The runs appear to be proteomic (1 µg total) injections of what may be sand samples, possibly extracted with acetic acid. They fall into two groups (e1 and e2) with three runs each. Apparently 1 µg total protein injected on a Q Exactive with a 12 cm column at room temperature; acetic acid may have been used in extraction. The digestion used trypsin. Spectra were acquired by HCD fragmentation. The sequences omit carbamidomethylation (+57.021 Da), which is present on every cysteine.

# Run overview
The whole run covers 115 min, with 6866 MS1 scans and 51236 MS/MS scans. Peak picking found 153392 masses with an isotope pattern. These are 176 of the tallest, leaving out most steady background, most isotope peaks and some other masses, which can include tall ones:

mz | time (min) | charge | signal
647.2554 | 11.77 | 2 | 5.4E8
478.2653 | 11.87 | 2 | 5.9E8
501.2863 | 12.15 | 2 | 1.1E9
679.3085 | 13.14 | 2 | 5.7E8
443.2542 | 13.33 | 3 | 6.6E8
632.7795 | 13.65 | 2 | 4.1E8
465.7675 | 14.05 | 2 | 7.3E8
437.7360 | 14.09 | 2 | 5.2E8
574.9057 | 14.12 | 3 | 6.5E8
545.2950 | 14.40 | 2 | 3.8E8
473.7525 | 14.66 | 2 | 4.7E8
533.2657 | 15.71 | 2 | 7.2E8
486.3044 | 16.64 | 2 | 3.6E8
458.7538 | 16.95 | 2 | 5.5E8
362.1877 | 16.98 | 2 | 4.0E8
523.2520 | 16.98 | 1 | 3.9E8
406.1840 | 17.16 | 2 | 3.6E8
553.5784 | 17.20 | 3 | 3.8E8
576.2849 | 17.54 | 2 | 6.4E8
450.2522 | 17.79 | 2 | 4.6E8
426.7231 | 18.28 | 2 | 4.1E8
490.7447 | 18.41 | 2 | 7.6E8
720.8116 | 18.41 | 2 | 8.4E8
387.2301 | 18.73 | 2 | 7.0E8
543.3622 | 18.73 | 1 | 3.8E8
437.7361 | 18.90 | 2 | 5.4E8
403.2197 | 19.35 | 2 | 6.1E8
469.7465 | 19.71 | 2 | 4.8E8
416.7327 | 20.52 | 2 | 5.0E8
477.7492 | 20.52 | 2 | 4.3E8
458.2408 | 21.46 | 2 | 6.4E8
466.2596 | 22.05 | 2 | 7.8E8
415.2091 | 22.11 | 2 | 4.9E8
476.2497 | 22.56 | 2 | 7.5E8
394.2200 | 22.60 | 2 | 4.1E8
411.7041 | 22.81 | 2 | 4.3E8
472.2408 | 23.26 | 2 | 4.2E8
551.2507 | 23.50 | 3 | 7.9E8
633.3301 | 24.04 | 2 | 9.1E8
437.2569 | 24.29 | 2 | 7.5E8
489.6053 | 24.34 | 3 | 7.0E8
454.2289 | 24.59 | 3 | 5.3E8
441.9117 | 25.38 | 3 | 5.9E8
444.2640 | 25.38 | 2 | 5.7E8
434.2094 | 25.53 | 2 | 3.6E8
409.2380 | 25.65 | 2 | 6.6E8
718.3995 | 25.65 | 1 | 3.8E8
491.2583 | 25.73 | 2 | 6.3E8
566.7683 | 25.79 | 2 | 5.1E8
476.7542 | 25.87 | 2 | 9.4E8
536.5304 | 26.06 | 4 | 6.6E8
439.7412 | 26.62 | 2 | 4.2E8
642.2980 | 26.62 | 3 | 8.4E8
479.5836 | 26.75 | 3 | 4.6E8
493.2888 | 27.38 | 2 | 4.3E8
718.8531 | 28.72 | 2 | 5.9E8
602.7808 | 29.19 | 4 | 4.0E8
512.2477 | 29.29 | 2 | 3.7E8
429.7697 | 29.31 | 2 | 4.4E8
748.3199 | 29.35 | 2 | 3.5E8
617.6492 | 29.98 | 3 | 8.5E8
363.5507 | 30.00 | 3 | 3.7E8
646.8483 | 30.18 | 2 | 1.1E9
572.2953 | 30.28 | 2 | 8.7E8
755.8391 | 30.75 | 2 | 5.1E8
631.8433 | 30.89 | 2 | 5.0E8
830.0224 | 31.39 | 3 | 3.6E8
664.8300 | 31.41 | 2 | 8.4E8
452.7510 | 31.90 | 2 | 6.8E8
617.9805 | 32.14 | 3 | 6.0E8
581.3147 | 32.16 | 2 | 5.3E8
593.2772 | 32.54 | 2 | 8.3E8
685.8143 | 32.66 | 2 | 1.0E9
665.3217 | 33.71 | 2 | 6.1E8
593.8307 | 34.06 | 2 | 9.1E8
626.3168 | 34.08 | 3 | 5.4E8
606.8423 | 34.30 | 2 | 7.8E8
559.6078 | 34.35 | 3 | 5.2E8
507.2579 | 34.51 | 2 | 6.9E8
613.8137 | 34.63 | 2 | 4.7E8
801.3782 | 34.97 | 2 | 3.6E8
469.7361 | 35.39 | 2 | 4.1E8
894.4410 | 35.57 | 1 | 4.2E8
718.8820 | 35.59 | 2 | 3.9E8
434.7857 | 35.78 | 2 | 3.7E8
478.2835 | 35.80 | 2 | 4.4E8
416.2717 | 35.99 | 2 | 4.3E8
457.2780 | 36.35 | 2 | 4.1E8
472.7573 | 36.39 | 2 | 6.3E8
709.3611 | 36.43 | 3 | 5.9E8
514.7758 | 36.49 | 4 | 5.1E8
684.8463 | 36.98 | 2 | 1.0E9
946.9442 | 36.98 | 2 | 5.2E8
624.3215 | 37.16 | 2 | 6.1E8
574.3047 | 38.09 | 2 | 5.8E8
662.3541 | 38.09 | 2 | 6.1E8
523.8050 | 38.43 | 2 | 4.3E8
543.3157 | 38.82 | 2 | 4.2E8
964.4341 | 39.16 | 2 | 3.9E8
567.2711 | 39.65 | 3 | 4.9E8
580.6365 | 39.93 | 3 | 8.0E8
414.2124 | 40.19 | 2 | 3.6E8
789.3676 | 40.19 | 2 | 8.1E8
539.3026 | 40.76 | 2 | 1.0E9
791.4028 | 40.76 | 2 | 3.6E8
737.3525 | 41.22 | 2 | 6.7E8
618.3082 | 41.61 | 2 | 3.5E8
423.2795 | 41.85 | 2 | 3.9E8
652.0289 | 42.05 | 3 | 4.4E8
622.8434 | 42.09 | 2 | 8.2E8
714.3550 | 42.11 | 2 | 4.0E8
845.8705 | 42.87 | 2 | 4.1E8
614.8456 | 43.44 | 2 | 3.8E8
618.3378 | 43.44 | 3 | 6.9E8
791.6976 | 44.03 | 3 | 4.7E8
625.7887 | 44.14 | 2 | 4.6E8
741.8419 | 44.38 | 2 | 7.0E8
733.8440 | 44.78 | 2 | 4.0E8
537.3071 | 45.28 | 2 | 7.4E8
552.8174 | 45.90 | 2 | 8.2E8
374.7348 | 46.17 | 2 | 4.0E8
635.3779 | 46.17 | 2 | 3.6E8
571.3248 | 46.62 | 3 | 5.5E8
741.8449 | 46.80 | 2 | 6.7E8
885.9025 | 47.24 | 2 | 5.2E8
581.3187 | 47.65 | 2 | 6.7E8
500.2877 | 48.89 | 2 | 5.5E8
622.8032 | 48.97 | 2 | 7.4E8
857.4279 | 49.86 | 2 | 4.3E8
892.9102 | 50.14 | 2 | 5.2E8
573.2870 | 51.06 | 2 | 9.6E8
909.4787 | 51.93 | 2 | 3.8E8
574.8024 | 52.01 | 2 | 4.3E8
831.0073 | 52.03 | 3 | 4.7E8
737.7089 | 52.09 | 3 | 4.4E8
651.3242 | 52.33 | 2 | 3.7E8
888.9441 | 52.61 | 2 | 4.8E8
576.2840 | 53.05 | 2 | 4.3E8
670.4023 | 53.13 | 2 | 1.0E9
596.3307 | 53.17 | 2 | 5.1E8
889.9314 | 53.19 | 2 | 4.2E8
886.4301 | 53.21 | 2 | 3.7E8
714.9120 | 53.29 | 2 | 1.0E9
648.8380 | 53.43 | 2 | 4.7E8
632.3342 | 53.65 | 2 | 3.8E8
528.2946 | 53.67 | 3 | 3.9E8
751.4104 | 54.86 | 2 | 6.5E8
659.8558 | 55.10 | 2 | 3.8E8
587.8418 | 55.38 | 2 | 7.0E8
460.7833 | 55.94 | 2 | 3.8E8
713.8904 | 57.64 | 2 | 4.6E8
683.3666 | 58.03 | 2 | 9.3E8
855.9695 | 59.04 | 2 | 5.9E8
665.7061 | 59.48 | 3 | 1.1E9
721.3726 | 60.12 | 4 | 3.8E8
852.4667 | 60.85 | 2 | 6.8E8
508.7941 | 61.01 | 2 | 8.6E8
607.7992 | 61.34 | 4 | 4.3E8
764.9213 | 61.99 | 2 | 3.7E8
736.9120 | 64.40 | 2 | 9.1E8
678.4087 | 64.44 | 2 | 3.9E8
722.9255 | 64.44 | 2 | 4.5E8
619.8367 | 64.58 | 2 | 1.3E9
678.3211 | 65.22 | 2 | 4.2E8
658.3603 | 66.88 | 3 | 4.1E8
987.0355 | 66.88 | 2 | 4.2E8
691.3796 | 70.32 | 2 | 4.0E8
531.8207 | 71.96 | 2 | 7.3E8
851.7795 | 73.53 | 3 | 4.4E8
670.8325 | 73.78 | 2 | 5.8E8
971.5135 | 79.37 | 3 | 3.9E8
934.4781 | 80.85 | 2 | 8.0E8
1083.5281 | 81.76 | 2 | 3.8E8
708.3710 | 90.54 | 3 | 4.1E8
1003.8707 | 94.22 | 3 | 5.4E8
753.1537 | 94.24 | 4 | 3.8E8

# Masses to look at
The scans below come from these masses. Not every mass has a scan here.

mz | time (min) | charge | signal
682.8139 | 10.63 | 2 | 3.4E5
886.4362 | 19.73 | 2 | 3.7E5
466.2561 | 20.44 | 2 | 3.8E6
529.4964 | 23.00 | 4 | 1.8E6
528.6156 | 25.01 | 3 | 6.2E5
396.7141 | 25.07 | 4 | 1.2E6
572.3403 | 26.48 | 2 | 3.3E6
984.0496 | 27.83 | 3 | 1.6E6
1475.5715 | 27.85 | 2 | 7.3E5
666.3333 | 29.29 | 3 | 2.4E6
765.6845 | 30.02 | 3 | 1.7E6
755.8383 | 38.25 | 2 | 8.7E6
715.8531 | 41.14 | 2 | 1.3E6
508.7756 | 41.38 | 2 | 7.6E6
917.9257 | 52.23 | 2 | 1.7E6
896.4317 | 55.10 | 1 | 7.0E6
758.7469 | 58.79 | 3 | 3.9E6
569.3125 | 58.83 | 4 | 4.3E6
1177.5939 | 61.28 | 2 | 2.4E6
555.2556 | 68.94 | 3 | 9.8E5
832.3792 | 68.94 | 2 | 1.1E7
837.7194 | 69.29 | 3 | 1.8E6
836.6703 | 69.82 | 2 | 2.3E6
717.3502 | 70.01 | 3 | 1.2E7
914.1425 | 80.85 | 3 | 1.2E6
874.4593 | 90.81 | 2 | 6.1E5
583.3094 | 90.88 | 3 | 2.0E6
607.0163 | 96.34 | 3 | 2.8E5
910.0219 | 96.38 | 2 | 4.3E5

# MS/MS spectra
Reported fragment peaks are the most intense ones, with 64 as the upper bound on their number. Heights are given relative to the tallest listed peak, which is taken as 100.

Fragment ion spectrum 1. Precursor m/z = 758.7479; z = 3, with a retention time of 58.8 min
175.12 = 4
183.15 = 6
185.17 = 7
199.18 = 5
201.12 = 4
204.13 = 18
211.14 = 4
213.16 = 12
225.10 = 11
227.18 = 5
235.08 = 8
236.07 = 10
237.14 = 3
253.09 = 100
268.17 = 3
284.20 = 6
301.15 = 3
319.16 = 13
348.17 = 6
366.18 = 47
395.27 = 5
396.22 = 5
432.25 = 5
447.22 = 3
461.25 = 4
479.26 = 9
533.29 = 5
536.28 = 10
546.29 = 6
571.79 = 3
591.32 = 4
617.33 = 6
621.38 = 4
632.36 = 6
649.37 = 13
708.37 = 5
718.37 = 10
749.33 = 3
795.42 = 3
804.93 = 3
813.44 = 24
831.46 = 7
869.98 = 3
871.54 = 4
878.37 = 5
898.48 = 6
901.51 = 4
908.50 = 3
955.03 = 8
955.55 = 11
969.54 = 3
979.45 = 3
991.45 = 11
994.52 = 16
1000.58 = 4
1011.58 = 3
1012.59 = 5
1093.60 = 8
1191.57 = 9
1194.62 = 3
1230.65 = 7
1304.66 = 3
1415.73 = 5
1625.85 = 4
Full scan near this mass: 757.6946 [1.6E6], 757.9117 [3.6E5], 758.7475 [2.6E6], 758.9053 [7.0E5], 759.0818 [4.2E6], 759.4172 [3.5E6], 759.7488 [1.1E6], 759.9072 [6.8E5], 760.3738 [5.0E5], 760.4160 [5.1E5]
Assigned peaks:
y2 +GK: 204.13
y3 +D: 319.16
y4 +I: 432.25
y5 +N: 546.29
y6 +A: 617.33
y7 +T: 718.37
y8 +L: 831.46
y9 +Y: 994.52
y10 +V: 1093.60
y11 +H: 1230.65
y13 +GQ: 1415.73
y13^2: 708.37
y15 +PI: 1625.85
y15^2: 813.44
y16^2 +L: 869.98
y17^2 +G: 898.48
y18^2 +L: 955.03
y19^2 +I: 1011.58
b2 +DH: 253.09
b3 +I: 366.18
b4 +L: 479.26
b5 +G: 536.28
b6 +L: 649.37
b11^2: 591.32
y3-H2O: 301.15
y15-NH3^2: 804.93
b2-H2O: 235.08
b3-H2O: 348.17
b4-H2O: 461.25
b18-H2O^2: 969.54
a2: 225.10
a6: 621.38
int LP-CO: 183.15
int IL-CO: 199.18
int LP: 211.14
int IL: 227.18
int HV: 237.14
int GLP: 268.17
int ILG: 284.20
int PIGQ: 396.22
int PIGQH: 533.29
Interpretation: DHILGLPIGQHVYLTANIDGK (0.99)

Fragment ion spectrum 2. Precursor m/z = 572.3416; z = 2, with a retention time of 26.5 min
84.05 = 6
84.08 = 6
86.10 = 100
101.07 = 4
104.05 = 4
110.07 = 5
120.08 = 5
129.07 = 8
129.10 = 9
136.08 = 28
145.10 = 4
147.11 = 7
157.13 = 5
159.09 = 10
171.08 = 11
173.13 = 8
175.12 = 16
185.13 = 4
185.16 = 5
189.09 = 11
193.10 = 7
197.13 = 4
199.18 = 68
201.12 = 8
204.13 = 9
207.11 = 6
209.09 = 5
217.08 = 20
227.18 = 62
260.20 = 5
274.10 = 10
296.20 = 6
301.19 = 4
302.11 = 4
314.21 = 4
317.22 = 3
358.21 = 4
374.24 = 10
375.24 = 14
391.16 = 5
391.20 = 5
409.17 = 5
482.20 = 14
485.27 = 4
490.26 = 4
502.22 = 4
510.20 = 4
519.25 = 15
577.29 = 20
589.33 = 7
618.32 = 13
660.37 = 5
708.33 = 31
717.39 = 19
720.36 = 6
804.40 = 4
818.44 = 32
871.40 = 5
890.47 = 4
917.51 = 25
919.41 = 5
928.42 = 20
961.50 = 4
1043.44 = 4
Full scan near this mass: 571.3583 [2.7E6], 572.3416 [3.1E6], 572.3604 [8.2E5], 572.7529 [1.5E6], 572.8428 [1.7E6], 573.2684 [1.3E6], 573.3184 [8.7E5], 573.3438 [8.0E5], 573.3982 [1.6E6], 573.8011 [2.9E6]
Assigned peaks:
y1 +K: 147.11
y2 +G: 204.13
y3 +I: 317.22
y4 +G: 374.24
y6 +SQ: 589.33
y7 +A: 660.37
y8 +G: 717.39
y9 +T: 818.44
y10 +V: 917.51
b2 +IL: 227.18
y1-H2O: 129.10
y5-NH3: 485.27
a2: 199.18
int GA: 129.07
int VT-CO: 173.13
int VT: 201.12
int LVT-H2O: 296.20
int LVT: 314.21
imm(Q-NH3): 84.05
imm(K-NH3): 84.08
imm(L/I): 86.10
imm(Q): 101.07
Interpretation: ILVTGASQGIGK (0.99)

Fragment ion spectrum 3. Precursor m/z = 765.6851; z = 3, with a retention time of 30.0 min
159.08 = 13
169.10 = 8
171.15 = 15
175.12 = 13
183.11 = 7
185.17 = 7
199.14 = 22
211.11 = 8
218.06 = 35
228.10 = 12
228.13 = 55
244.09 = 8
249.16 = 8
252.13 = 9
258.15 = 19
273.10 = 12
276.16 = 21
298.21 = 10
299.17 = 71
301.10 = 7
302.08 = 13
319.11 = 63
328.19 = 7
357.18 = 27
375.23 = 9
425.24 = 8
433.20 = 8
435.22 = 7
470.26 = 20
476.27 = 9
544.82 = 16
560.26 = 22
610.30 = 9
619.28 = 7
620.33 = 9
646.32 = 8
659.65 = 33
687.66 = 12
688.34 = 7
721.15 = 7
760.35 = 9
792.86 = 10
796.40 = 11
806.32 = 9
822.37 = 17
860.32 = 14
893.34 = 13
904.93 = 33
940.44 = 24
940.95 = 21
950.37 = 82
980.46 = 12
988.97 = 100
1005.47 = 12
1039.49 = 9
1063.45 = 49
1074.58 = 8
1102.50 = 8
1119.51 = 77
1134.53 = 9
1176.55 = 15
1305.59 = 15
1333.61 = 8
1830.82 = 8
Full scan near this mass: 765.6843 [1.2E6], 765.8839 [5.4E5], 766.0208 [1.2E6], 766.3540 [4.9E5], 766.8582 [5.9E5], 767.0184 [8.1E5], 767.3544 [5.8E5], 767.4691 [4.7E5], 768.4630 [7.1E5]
Assigned peaks:
y2 +EK: 276.16
y3 +V: 375.23
y4 +T: 476.27
y6 +GS: 620.33
y11: 1134.53
y15^2: 796.40
y17^2 +GC: 904.93
y18^2 +A: 940.44
y19^2 +P: 988.97
y19^3: 659.65
y20^2 +T: 1039.49
b2 +CG: 218.06
b3 +T: 319.11
y2-H2O: 258.15
y19-NH3^2: 980.46
b3-H2O: 301.10
Interpretation: CGTPAGCAMVRPSGCIGSTVEK (0.90)

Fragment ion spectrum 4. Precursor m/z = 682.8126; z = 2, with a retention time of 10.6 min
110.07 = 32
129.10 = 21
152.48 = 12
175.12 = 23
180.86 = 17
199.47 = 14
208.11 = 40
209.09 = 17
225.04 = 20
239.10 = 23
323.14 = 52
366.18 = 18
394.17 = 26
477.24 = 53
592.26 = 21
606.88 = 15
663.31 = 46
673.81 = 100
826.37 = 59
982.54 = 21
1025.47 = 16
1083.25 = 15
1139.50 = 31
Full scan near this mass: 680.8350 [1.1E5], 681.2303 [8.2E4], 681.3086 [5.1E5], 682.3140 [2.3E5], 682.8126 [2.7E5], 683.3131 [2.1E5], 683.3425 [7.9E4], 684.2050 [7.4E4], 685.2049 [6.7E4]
Assigned peaks:
y1 +R: 175.12
y4 +SQS: 477.24
y5 +D: 592.26
y6 +A: 663.31
y7 +Y: 826.37
y9 +AQ: 1025.47
y10 +N: 1139.50
b2-H2O: 208.11
b2-NH3: 209.09
b3-NH3: 323.14
b4-NH3: 394.17
parent-H2O^2: 673.81
Interpretation: QPNAQYADSQSR (0.99)

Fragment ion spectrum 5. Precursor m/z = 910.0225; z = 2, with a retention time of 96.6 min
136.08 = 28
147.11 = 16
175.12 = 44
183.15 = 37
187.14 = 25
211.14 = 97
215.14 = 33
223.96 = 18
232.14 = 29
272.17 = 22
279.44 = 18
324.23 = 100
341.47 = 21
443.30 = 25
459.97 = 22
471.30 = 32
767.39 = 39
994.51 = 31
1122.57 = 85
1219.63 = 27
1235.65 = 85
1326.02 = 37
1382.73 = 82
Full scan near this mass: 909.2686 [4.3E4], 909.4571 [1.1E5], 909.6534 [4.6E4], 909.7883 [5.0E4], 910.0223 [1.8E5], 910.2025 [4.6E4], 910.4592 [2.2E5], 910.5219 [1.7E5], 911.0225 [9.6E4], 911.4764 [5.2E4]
Assigned peaks:
y1 +R: 175.12
y2 +G: 232.14
y7: 767.39
y9 +NI: 994.51
y10 +Q: 1122.57
y11 +L: 1235.65
y12 +F: 1382.73
b2 +IP: 211.14
b3 +L: 324.23
a2: 183.15
int IT-CO: 187.14
int IT: 215.14
int PLLF: 471.30
Interpretation: IPLLFLQNITGFMVGR (0.99)

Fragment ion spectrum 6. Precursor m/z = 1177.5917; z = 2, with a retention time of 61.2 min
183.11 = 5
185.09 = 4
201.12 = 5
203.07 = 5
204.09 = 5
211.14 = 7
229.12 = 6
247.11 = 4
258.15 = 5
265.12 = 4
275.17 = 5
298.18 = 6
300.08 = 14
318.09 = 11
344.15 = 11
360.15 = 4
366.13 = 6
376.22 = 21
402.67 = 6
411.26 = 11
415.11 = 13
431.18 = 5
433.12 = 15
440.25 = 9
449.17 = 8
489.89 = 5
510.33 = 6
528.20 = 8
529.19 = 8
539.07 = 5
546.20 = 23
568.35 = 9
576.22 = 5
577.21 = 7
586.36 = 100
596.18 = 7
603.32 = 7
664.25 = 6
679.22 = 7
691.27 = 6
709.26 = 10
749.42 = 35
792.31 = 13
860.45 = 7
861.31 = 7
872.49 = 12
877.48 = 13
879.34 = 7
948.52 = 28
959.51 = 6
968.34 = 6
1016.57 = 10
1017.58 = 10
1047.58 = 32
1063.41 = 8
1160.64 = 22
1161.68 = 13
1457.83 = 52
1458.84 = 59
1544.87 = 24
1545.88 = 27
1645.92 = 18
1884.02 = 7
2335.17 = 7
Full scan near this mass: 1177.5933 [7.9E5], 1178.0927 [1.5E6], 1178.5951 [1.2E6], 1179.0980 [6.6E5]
Assigned peaks:
y2 +QK: 275.17
y3 +T: 376.22
y5 +PL: 586.36
y6 +Y: 749.42
y7 +Q: 877.48
y8 +A: 948.52
y9 +V: 1047.58
y13: 1457.83
y14 +S: 1544.87
y15 +T: 1645.92
b2 +LD: 229.12
b3 +D: 344.15
b4 +S: 431.18
b5 +D: 546.20
b6 +Y: 709.26
y2-NH3: 258.15
y5-H2O: 568.35
y7-NH3: 860.45
b5-H2O: 528.20
b7-H2O: 792.31
b8-H2O: 879.34
b10-H2O: 1063.41
a2: 201.12
int SP: 185.09
int DS: 203.07
int PL: 211.14
int YT-H2O: 247.11
int YT: 265.12
int PSI: 298.18
int DDS-H2O: 300.08
int DDS: 318.09
int SDY: 366.13
int PSII: 411.26
int DDSD: 433.12
int PLTQ: 440.25
int PSIIV: 510.33
y13 isotope: 1458.84
y14 isotope: 1545.88
Interpretation: LDDSDYTSPSIIVAQYPLTQK (0.99)

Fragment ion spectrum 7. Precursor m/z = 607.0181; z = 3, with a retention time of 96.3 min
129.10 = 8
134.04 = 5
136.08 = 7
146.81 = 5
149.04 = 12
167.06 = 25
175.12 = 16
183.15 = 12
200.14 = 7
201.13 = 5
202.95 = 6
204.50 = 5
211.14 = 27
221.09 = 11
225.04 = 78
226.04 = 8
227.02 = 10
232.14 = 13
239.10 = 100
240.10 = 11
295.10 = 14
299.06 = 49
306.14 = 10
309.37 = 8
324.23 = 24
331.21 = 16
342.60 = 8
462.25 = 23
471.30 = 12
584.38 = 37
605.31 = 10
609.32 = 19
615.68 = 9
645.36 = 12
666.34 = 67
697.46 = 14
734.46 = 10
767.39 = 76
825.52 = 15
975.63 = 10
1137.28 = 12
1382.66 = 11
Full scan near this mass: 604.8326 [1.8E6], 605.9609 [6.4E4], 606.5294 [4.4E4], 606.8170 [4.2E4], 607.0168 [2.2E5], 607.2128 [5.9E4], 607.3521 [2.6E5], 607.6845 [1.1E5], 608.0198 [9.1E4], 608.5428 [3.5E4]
Same neutral mass as scan 5, at another charge and at about the same time. The peaks in common include that scan's b2, b3, y1, y2 and y7.
Assigned peaks:
y1 +R: 175.12
y2 +G: 232.14
y3 +V: 331.21
y4 +M: 462.25
y5 +F: 609.32
y6 +G: 666.34
y7 +T: 767.39
b2 +IP: 211.14
b3 +L: 324.23
b5 +LF: 584.38
b6 +L: 697.46
b7 +Q: 825.52
a2: 183.15
int TGF: 306.14
int PLLF: 471.30
Interpretation: IPLLFLQNITGFMVGR (0.99)

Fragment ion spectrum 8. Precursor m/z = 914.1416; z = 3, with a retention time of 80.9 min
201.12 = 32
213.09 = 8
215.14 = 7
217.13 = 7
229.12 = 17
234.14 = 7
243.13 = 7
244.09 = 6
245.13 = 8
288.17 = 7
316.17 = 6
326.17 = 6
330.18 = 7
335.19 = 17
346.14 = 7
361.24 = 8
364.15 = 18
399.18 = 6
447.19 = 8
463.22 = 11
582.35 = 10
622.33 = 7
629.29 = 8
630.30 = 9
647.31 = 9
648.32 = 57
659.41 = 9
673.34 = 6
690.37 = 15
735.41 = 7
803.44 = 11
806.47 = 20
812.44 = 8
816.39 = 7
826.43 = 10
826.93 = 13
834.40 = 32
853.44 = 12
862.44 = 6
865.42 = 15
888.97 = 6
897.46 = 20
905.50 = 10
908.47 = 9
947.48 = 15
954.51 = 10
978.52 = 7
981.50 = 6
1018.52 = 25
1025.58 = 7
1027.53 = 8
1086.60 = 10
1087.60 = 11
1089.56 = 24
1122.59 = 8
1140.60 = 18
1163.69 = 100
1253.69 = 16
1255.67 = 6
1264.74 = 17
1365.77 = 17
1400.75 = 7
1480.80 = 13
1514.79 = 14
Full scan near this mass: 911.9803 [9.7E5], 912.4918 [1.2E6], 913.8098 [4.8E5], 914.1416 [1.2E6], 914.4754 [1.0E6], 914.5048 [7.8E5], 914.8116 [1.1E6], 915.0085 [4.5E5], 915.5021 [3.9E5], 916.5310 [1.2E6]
Assigned peaks:
y2 +SK: 234.14
y3 +T: 335.19
y6 +PTD: 648.32
y7 +W: 834.40
y8 +I: 947.48
y9 +A: 1018.52
y10 +A: 1089.56
b2 +DL: 229.12
b9: 1027.53
b10 +L: 1140.60
b11 +L: 1253.69
b12 +F: 1400.75
b13 +N: 1514.79
b14^2 +H: 826.43
b16^2 +AA: 897.46
y6-H2O: 630.30
y7-H2O: 816.39
b10-H2O: 1122.59
b15-NH3^2: 853.44
b16-NH3^2: 888.97
a2: 201.12
parent-NH3^3: 908.47
int LT: 215.14
b14^2 isotope: 826.93
Interpretation: DLIGNHLTYLLFNHAAIWPTDTSK (0.99)

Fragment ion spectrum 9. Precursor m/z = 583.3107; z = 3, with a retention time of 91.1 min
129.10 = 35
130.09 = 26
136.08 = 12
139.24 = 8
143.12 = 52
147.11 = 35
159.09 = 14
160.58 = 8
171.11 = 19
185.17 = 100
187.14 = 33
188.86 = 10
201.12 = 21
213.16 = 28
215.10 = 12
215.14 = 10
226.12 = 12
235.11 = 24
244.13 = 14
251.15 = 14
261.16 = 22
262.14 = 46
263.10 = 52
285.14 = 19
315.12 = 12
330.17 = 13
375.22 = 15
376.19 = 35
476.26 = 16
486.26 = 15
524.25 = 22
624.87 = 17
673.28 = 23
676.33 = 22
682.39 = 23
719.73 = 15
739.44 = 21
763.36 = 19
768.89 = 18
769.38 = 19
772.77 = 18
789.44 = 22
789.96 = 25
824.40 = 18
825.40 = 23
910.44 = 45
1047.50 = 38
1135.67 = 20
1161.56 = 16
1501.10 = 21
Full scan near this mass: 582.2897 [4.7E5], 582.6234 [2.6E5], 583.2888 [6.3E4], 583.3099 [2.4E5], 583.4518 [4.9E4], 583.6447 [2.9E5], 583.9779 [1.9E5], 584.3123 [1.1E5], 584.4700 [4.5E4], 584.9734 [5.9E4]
Assigned peaks:
y1 +K: 147.11
y2 +D: 262.14
y3 +I: 375.22
y6 +MQE: 763.36
y7 +F: 910.44
y8 +H: 1047.50
y8^2: 524.25
b2 +LV: 213.16
y1-H2O: 129.10
y1-NH3: 130.09
y2-H2O: 244.13
y4-H2O: 486.26
a2: 185.17
int DFL: 376.19
Interpretation: LVDFLLHFMQEIDK (0.99)

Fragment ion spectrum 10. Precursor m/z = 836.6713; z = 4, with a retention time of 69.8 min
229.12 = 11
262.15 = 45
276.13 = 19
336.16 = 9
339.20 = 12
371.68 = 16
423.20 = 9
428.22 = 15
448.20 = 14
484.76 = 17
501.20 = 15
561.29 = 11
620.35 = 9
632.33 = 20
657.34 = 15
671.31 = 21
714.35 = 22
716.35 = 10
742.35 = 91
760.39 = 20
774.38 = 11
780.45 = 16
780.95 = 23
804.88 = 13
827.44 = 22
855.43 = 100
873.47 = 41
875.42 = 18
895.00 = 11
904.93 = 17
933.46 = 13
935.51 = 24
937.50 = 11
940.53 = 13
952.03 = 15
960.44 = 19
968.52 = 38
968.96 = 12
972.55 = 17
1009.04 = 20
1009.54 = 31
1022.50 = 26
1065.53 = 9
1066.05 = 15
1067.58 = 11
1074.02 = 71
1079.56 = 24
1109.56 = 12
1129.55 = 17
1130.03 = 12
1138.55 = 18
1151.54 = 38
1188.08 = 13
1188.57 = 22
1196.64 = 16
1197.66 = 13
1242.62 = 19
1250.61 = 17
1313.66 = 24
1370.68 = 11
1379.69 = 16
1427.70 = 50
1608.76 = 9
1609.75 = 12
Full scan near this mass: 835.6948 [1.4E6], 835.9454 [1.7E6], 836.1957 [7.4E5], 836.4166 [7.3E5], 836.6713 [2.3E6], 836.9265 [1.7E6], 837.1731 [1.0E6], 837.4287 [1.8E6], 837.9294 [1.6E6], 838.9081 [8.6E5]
Assigned peaks:
y5: 620.35
y8 +PAF: 935.51
y10 +GS: 1079.56
y11 +Y: 1242.62
y12 +H: 1379.69
y15 +GGD: 1608.76
y15^2: 804.88
y17^2 +AE: 904.93
y18^2 +Q: 968.96
y20^2 +PI: 1074.02
y20^3: 716.35
y21^2 +E: 1138.55
y22^2 +V: 1188.08
b4: 501.20
b6 +VA: 671.31
b6^2: 336.16
b7 +A: 742.35
b7^2: 371.68
b8 +I: 855.43
b8^2: 428.22
b9 +I: 968.52
b9^2: 484.76
b10 +V: 1067.58
b11 +E: 1196.64
b22^3: 774.38
y18-NH3^2: 960.44
y21-H2O^2: 1129.55
y21-NH3^2: 1130.03
a7: 714.35
a8: 827.44
a9: 940.53
int VE: 229.12
int FQ: 276.13
int PIQ: 339.20
int FFQ: 423.20
y22^2 isotope: 1188.57
y15 isotope: 1609.75
Interpretation: RDNDVAAIIVEPIQAEGGDHYGSPAFFQGLR via the M+1 peak (0.99)

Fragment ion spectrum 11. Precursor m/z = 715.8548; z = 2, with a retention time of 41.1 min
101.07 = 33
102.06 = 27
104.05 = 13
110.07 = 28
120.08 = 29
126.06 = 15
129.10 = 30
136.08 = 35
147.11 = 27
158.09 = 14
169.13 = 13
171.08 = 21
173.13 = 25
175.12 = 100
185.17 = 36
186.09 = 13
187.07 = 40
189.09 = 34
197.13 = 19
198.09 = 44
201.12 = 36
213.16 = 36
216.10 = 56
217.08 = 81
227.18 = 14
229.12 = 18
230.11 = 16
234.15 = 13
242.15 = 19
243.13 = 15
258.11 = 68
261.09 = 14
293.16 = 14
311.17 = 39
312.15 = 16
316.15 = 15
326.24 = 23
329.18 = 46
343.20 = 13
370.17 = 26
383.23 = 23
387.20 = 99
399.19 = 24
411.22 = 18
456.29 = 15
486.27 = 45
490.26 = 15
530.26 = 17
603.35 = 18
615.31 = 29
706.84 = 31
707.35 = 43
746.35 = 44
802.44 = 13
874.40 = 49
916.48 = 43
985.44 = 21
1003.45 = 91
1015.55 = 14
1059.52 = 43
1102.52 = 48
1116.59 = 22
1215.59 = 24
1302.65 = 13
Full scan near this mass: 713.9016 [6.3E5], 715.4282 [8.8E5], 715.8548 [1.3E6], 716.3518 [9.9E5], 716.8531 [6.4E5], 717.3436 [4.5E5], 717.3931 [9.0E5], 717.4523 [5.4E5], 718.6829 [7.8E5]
Assigned peaks:
y1 +R: 175.12
y3 +PD: 387.20
y4 +V: 486.27
y5 +E: 615.31
y6 +M: 746.35
y7 +Q: 874.40
y8 +E: 1003.45
y9 +V: 1102.52
y11 +SL: 1302.65
b2 +QS: 216.10
b3 +L: 329.18
y1-NH3: 158.09
y3-NH3: 370.17
y8-H2O: 985.44
b2-H2O: 198.09
b3-H2O: 311.17
b3-NH3: 312.15
b4-NH3: 411.22
a1: 101.07
parent-H2O^2: 706.84
parent-NH3^2: 707.35
int VP-CO: 169.13
int SL-CO: 173.13
int LV-CO: 185.17
int VP: 197.13
int SL: 201.12
int LV: 213.16
int VE: 229.12
int EQ-CO: 230.11
int EQ: 258.11
int ME: 261.09
imm(E): 102.06
imm(M): 104.05
Interpretation: QSLVEQMEVPDR (0.99)

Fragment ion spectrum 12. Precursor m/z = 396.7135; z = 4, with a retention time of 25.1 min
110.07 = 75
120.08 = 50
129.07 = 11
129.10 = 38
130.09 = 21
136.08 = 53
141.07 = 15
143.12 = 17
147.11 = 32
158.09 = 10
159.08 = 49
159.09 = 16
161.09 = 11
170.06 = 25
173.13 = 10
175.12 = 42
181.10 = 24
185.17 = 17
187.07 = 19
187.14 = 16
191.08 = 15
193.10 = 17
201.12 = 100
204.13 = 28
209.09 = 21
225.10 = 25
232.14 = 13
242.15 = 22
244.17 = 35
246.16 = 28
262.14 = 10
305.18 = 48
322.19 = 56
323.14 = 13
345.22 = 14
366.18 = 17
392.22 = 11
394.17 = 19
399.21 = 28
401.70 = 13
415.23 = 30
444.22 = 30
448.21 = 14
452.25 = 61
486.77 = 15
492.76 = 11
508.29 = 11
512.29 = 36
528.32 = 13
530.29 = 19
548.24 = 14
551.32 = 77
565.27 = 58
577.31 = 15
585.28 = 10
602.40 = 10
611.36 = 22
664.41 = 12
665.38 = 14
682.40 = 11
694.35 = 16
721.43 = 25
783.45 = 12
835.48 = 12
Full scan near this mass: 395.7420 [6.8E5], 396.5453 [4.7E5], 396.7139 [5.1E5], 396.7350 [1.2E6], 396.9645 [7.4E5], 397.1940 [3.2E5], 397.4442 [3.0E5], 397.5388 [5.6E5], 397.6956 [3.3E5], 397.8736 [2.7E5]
Assigned peaks:
y1 +K: 147.11
y2 +P: 244.17
y4 +GN: 415.23
y5 +I: 528.32
y6 +H: 665.38
y8 +AV: 835.48
y9^2 +H: 486.77
y10^2 +S: 530.29
y1-H2O: 129.10
y1-NH3: 130.09
b2-NH3: 209.09
b3-H2O: 323.14
b4-H2O: 394.17
b7-H2O^2: 366.18
b8-H2O^2: 401.70
imm(H): 110.07
Interpretation: QPDALSHAVHIGNPK (0.99)
Likely co-fragmented peptide: AGIVFTGK [z=2] - b2 129.07, y2 204.13, b3 242.15, y3 305.18, y4 452.25, y5 551.32, y6 664.41, y7 721.43

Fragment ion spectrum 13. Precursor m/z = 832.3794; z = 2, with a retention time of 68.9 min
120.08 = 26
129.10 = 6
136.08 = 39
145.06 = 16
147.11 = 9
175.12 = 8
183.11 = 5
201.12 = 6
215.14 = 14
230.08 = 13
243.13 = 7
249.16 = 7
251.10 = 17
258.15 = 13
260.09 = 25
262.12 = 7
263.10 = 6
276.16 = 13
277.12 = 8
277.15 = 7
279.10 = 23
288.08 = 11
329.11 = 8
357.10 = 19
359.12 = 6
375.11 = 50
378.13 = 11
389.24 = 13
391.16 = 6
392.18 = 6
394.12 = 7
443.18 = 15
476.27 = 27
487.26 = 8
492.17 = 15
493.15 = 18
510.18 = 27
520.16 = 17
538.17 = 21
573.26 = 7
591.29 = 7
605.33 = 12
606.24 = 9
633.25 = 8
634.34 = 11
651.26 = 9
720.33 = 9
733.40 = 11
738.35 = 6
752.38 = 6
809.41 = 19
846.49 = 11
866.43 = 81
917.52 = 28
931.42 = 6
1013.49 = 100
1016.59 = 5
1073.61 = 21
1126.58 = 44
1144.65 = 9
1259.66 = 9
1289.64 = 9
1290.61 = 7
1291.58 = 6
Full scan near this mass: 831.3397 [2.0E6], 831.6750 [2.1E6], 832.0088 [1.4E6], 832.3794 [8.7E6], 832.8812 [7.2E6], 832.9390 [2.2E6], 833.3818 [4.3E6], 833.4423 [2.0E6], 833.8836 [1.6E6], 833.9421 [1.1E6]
Assigned peaks:
y1 +K: 147.11
y2 +E: 276.16
y3 +L: 389.24
y4 +S: 476.27
y6 +FE: 752.38
y7 +G: 809.41
y8 +G: 866.43
y9 +F: 1013.49
y10 +L: 1126.58
y11 +Y: 1289.64
b2 +SG: 145.06
b3 +D: 260.09
b4 +D: 375.11
b6 +YL: 651.26
y1-H2O: 129.10
y2-H2O: 258.15
b4-H2O: 357.10
b5-H2O: 520.16
b6-H2O: 633.25
int SL-H2O: 183.11
int SL: 201.12
int LE-CO: 215.14
int LE: 243.13
int YL-CO: 249.16
int DY-CO: 251.10
int FGG: 262.12
int YL: 277.15
int DY: 279.10
int GDD: 288.08
int GGFE: 391.16
int DYL: 392.18
int DDY: 394.12
imm(F): 120.08
imm(Y): 136.08
Interpretation: SGDDYLFGGFESLEK (0.99)

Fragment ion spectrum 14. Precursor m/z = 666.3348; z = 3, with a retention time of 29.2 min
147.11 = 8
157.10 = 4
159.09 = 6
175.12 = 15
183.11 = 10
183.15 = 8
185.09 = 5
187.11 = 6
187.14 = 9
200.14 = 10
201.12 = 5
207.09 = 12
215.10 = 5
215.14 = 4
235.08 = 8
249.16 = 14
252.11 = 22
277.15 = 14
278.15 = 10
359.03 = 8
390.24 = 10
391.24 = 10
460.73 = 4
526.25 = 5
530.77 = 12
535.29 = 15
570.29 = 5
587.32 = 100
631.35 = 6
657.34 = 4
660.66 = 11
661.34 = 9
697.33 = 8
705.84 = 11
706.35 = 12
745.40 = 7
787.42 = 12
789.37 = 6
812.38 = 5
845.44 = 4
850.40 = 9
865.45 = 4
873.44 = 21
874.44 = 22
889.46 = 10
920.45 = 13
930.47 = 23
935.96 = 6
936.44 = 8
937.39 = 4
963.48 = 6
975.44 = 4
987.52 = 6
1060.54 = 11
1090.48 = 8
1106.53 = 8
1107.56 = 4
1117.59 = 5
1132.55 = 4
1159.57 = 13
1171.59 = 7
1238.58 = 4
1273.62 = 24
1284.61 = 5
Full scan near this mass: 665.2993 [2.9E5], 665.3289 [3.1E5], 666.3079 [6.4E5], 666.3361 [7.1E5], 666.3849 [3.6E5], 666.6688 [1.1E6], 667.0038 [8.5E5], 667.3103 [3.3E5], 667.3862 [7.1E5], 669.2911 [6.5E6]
Assigned peaks:
y1 +R: 175.12
y5: 587.32
y8 +ATD: 874.44
y11 +PIS: 1171.59
y14^2 +FVR: 787.42
y16^2 +GD: 873.44
y17^2 +N: 930.47
b2 +HN: 252.11
b13^2: 705.84
y5-NH3: 570.29
b2-NH3: 235.08
b10-NH3: 1106.53
b13-NH3^2: 697.33
b15-NH3^2: 789.37
parent-NH3^3: 660.66
int PS-CO: 157.10
int IS-H2O: 183.11
int PS: 185.09
int SV: 187.11
int IS: 201.12
b13^2 isotope: 706.35
Interpretation: HNGDFVRPISATDPSVER (0.90)

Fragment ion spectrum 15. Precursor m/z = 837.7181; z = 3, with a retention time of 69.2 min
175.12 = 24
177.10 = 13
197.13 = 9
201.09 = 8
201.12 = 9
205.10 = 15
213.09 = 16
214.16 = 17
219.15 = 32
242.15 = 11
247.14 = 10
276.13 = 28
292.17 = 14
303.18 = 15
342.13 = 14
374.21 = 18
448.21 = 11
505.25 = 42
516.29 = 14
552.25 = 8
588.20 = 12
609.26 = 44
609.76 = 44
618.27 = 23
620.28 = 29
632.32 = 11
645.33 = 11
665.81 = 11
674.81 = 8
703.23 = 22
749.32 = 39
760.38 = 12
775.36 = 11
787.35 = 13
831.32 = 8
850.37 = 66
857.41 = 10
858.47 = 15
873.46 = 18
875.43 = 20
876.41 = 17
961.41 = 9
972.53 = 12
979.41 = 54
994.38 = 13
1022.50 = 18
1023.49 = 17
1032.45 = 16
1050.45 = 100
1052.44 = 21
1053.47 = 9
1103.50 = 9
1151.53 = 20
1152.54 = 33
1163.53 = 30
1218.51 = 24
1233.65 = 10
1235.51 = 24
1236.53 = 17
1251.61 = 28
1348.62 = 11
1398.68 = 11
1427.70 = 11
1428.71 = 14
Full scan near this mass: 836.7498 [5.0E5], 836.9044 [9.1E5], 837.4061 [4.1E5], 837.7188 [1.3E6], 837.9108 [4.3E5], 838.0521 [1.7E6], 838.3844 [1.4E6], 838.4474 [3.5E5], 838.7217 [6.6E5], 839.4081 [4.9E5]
Assigned peaks:
y1 +R: 175.12
y2 +Q: 303.18
y3 +A: 374.21
y4 +M: 505.25
y5 +D: 620.28
y6 +E: 749.32
y7 +T: 850.37
y8 +E: 979.41
y9 +A: 1050.45
y10 +L: 1163.53
b2 +QL: 242.15
b10: 1235.51
b10^2: 618.27
b11 +L: 1348.62
b11^2: 674.81
y8-H2O: 961.41
y9-H2O: 1032.45
b4-NH3: 516.29
b7-NH3: 857.41
b10-NH3: 1218.51
b10-H2O^2: 609.26
b11-H2O^2: 665.81
a2: 214.16
int AE: 201.09
int PD: 213.09
int YK: 292.17
int PDE: 342.13
int PDEMD: 588.20
int PDEMDD: 703.23
b10-H2O^2 isotope: 609.76
Interpretation: QLYKPDEMDDLLAETEDMAQR (0.99)
Likely co-fragmented peptide: FVGGPDEVLQAIEDGK [z=2] - b2 247.14, y4 448.21, y6 632.32, y7 760.38, y9 972.53, y14 1427.70

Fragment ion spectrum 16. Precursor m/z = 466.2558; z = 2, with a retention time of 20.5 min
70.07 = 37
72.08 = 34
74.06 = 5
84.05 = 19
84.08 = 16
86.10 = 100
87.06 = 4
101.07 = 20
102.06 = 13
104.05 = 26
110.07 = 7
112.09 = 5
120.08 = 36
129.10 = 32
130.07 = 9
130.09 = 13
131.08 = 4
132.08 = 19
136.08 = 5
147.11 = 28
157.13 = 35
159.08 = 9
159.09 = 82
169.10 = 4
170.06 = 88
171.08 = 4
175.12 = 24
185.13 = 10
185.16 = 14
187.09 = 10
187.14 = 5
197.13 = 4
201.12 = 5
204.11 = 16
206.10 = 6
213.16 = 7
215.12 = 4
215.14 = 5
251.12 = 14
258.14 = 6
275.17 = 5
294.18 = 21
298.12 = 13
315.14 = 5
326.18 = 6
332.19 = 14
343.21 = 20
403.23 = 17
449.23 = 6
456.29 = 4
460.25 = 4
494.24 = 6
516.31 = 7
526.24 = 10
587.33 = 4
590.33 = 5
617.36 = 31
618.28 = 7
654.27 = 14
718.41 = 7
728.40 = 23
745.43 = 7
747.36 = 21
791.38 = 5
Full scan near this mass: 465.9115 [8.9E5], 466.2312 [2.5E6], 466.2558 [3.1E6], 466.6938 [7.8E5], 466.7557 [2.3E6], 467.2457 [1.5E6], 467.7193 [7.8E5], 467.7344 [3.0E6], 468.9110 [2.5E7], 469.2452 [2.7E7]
Assigned peaks:
y1 +K: 147.11
y2 +Q: 275.17
y3 +G: 332.19
y4 +A: 403.23
y5 +L: 516.31
y6 +T: 617.36
y7 +Q: 745.43
y1-H2O: 129.10
y1-NH3: 130.09
y2-NH3: 258.14
y7-NH3: 728.40
b2-NH3: 298.12
imm(T): 74.06
imm(Q-NH3): 84.05
imm(K-NH3): 84.08
imm(L/I): 86.10
imm(Q): 101.07
imm(W): 159.09
Interpretation: WQTLAGQK (0.99)

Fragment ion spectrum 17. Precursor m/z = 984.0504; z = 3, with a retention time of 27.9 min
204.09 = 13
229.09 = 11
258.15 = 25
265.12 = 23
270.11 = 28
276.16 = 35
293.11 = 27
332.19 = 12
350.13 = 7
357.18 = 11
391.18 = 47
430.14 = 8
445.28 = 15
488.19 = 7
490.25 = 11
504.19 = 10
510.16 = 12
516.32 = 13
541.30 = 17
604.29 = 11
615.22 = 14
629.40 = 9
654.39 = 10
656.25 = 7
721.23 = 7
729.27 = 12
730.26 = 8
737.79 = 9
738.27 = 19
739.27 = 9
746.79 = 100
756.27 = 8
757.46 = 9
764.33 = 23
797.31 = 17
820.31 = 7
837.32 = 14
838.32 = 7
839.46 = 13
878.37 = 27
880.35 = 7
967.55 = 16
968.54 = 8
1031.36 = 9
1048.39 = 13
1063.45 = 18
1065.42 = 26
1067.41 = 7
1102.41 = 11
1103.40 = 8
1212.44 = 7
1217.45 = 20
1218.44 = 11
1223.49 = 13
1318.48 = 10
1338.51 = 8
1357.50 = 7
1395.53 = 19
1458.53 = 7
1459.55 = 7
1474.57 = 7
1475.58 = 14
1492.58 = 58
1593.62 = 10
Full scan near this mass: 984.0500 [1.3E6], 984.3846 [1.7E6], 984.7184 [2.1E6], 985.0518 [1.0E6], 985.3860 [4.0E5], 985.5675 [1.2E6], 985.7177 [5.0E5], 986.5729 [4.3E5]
Assigned peaks:
y2 +EK: 276.16
y3 +D: 391.18
y4 +V: 490.25
y5 +N: 604.29
y6 +C: 764.33
y7 +N: 878.37
y9 +GQ: 1063.45
y10 +C: 1223.49
y11 +D: 1338.51
y12 +G: 1395.53
y13 +P: 1492.58
y13^2: 746.79
y14 +T: 1593.62
y14^2: 797.31
b2 +YE: 293.11
b3 +G: 350.13
b4 +C: 510.16
b8: 837.32
b10 +NN: 1065.42
b12 +YE: 1357.50
b13 +T: 1458.53
y2-H2O: 258.15
y13-H2O: 1474.57
y13-NH3: 1475.58
y13-H2O^2: 737.79
y13-NH3^2: 738.27
b7-NH3: 721.23
b8-NH3: 820.31
b10-NH3: 1048.39
a2: 265.12
int NN: 229.09
int PGD: 270.11
int PGDC: 430.14
int NCNV: 488.19
b13 isotope: 1459.55
Interpretation: YEGCGGNVNNYETPGDCGQNCNVDEK (0.99)

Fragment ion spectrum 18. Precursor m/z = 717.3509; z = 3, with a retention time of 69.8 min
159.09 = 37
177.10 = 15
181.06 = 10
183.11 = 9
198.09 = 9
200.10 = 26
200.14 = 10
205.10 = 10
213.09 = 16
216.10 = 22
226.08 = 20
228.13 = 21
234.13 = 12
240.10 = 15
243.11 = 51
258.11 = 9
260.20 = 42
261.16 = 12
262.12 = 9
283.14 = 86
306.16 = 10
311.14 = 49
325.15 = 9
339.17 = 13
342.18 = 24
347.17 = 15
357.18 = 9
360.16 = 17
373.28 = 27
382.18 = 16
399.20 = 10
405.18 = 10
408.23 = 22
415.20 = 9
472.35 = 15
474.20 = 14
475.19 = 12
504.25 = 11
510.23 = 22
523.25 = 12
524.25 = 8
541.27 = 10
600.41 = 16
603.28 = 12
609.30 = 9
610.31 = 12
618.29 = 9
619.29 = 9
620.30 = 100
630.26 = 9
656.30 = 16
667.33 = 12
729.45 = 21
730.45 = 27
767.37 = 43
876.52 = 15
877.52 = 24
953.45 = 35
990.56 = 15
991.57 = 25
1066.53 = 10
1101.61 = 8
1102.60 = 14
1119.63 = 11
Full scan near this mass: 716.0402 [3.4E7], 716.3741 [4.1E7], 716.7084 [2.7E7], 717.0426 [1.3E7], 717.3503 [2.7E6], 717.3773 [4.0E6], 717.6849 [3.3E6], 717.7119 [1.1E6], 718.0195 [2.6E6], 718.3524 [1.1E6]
Assigned peaks:
y2 +NK: 261.16
y3 +F: 408.23
y4 +D: 523.25
y5 +P: 620.30
y6 +F: 767.37
y7 +W: 953.45
y8 +L: 1066.53
b2 +NQ: 243.11
b3 +V: 342.18
b5 +QA: 541.27
b6 +D: 656.30
y5-NH3: 603.28
b2-NH3: 226.08
b3-NH3: 325.15
b5-NH3: 524.25
int FPD: 360.16
int PDFN: 474.20
imm(W): 159.09
Interpretation: NQVQADINNSLWFPDFNK (0.99)
Likely co-fragmented peptide: YFAQVGFSQQNFEQVILK [z=3] - y2 260.20, b2 311.14, y3 373.28, b3 382.18, y4 472.35, b4 510.23, y5 600.41, b5 609.30, y6 729.45, y7 876.52, y8 990.56

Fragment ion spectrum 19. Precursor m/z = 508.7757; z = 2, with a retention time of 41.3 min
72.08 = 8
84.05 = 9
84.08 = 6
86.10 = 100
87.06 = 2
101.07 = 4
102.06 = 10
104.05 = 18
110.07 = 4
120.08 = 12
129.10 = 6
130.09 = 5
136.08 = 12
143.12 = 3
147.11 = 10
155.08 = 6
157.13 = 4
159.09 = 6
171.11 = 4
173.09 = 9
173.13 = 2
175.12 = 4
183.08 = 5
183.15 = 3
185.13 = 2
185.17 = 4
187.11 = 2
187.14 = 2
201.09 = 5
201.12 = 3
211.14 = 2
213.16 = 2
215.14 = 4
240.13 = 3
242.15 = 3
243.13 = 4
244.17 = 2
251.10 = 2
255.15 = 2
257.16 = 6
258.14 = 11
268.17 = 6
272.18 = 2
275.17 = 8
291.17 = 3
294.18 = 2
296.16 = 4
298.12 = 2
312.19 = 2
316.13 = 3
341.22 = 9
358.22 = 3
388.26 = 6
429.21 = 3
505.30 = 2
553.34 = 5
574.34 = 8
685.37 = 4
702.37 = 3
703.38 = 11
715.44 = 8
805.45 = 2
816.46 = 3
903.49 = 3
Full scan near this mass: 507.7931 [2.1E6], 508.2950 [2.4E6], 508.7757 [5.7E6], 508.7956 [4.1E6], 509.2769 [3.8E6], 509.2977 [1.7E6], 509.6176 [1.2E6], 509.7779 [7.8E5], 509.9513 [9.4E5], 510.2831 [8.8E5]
Assigned peaks:
y1 +K: 147.11
y2 +Q: 275.17
y3 +L: 388.26
y4 +W: 574.34
y5 +E: 703.38
y6 +I: 816.46
b2 +EA: 201.09
y1-H2O: 129.10
y1-NH3: 130.09
y2-H2O: 257.16
y2-NH3: 258.14
y5-H2O: 685.37
b2-H2O: 183.08
b3-H2O: 296.16
a1: 102.06
a2: 173.09
int AI-CO: 157.13
int AI: 185.13
int IE-CO: 215.14
int LQ: 242.15
int IE: 243.13
int EW-H2O: 298.12
int EW: 316.13
int IEW: 429.21
imm(E-H2O): 84.05
imm(K-NH3): 84.08
imm(L/I): 86.10
imm(Q): 101.07
imm(W): 159.09
Interpretation: EAIEWLQK (0.99)

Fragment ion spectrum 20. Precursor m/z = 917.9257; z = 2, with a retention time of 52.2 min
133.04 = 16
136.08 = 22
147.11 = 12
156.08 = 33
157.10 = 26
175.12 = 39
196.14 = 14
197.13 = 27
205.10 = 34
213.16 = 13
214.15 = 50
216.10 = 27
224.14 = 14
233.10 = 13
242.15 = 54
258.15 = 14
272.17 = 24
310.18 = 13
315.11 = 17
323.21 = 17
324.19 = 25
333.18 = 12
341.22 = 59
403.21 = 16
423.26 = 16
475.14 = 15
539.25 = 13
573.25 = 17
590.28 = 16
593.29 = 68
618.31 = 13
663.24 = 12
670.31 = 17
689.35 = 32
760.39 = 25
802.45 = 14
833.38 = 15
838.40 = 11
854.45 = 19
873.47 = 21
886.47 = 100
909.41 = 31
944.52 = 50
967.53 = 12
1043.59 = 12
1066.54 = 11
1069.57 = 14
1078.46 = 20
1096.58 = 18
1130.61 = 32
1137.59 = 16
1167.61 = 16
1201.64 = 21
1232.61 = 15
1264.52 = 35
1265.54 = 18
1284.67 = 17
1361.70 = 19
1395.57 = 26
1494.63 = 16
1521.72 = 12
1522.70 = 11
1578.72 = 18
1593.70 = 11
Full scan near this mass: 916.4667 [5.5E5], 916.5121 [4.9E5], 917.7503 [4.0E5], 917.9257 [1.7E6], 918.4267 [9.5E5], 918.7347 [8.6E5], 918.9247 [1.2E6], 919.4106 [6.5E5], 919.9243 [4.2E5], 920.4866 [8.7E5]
Assigned peaks:
y1 +H: 156.08
y6: 670.31
y7 +Y: 833.38
y9 +MN: 1078.46
y11 +GE: 1264.52
y12 +M: 1395.57
y13 +V: 1494.63
y14 +V: 1593.70
b2 +QL: 242.15
b3 +V: 341.22
b2-H2O: 224.14
b3-H2O: 323.21
b3-NH3: 324.19
b4-NH3: 423.26
a2: 214.15
parent-NH3^2: 909.41
imm(Y): 136.08
Interpretation: QLVVMGEMNYGENTIH (0.99)

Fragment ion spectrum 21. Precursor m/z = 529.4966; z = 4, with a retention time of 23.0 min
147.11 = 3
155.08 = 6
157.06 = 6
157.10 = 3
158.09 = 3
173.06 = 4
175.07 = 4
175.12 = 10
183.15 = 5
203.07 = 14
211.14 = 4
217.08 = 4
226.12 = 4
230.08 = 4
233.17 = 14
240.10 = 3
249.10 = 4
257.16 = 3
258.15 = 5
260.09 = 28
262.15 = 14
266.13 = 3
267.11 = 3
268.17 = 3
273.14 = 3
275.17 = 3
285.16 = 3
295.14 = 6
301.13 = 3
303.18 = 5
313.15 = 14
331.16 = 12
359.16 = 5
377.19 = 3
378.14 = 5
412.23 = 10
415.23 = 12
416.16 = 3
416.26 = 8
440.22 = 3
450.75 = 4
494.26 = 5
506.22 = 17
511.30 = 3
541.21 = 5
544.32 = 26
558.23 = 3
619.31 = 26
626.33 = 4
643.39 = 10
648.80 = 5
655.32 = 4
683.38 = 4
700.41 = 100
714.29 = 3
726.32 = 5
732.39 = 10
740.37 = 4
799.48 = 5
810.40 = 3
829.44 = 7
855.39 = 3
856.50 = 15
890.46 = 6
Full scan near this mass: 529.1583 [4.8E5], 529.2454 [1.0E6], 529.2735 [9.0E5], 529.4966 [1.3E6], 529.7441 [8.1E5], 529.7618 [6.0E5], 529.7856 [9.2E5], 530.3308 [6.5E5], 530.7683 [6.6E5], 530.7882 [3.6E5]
Assigned peaks:
y1 +K: 147.11
y2 +Q: 275.17
y3 +H: 412.23
y4 +V: 511.30
y5 +D: 626.33
y6 +N: 740.37
y7 +D: 855.39
y11^2: 648.80
b5: 655.32
y2-H2O: 257.16
y2-NH3: 258.15
a2: 233.17
Interpretation: FLQEHYPTENDNDVHQK via the M+1 peak (0.90)

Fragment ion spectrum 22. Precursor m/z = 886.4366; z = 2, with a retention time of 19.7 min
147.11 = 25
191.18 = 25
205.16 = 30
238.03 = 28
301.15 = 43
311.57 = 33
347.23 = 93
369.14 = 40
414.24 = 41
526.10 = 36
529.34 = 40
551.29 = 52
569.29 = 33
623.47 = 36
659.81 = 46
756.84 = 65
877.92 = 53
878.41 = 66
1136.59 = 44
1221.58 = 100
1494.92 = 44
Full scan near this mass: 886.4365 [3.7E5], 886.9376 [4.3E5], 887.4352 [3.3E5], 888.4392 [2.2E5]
Assigned peaks:
y1 +K: 147.11
y3 +SL: 347.23
y7: 878.41
y10 +SQQ: 1221.58
b3 +KGD: 301.15
b4 +I: 414.24
b5 +H: 551.29
b10: 1136.59
b13^2 +CES: 756.84
parent-NH3^2: 877.92
Interpretation: KGDIHSQQEICESLK (0.99)

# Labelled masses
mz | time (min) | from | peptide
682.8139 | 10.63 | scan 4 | QPNAQYADSQSR
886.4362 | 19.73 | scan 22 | KGDIHSQQEICESLK
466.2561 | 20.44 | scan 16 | WQTLAGQK
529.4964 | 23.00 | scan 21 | FLQEHYPTENDNDVHQK via the M+1 peak
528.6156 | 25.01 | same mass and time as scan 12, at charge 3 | QPDALSHAVHIGNPK
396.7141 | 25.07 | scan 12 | QPDALSHAVHIGNPK
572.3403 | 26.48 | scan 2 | ILVTGASQGIGK
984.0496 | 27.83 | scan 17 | YEGCGGNVNNYETPGDCGQNCNVDEK
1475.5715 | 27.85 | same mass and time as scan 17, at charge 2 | YEGCGGNVNNYETPGDCGQNCNVDEK
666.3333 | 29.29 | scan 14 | HNGDFVRPISATDPSVER
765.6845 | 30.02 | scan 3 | CGTPAGCAMVRPSGCIGSTVEK
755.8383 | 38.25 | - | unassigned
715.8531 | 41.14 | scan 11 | QSLVEQMEVPDR
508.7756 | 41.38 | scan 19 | EAIEWLQK
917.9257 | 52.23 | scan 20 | QLVVMGEMNYGENTIH
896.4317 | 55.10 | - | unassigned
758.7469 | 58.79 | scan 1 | DHILGLPIGQHVYLTANIDGK
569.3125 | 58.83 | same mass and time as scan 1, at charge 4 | DHILGLPIGQHVYLTANIDGK
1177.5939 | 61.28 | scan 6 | LDDSDYTSPSIIVAQYPLTQK
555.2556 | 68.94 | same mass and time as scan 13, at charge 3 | SGDDYLFGGFESLEK
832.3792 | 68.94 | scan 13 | SGDDYLFGGFESLEK
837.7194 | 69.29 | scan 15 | QLYKPDEMDDLLAETEDMAQR
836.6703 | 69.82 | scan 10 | RDNDVAAIIVEPIQAEGGDHYGSPAFFQGLR via the M+1 peak
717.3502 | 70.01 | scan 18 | NQVQADINNSLWFPDFNK
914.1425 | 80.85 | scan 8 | DLIGNHLTYLLFNHAAIWPTDTSK
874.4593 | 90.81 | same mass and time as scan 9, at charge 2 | LVDFLLHFMQEIDK
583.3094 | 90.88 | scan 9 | LVDFLLHFMQEIDK
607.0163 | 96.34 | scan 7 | IPLLFLQNITGFMVGR
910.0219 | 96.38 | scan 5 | IPLLFLQNITGFMVGR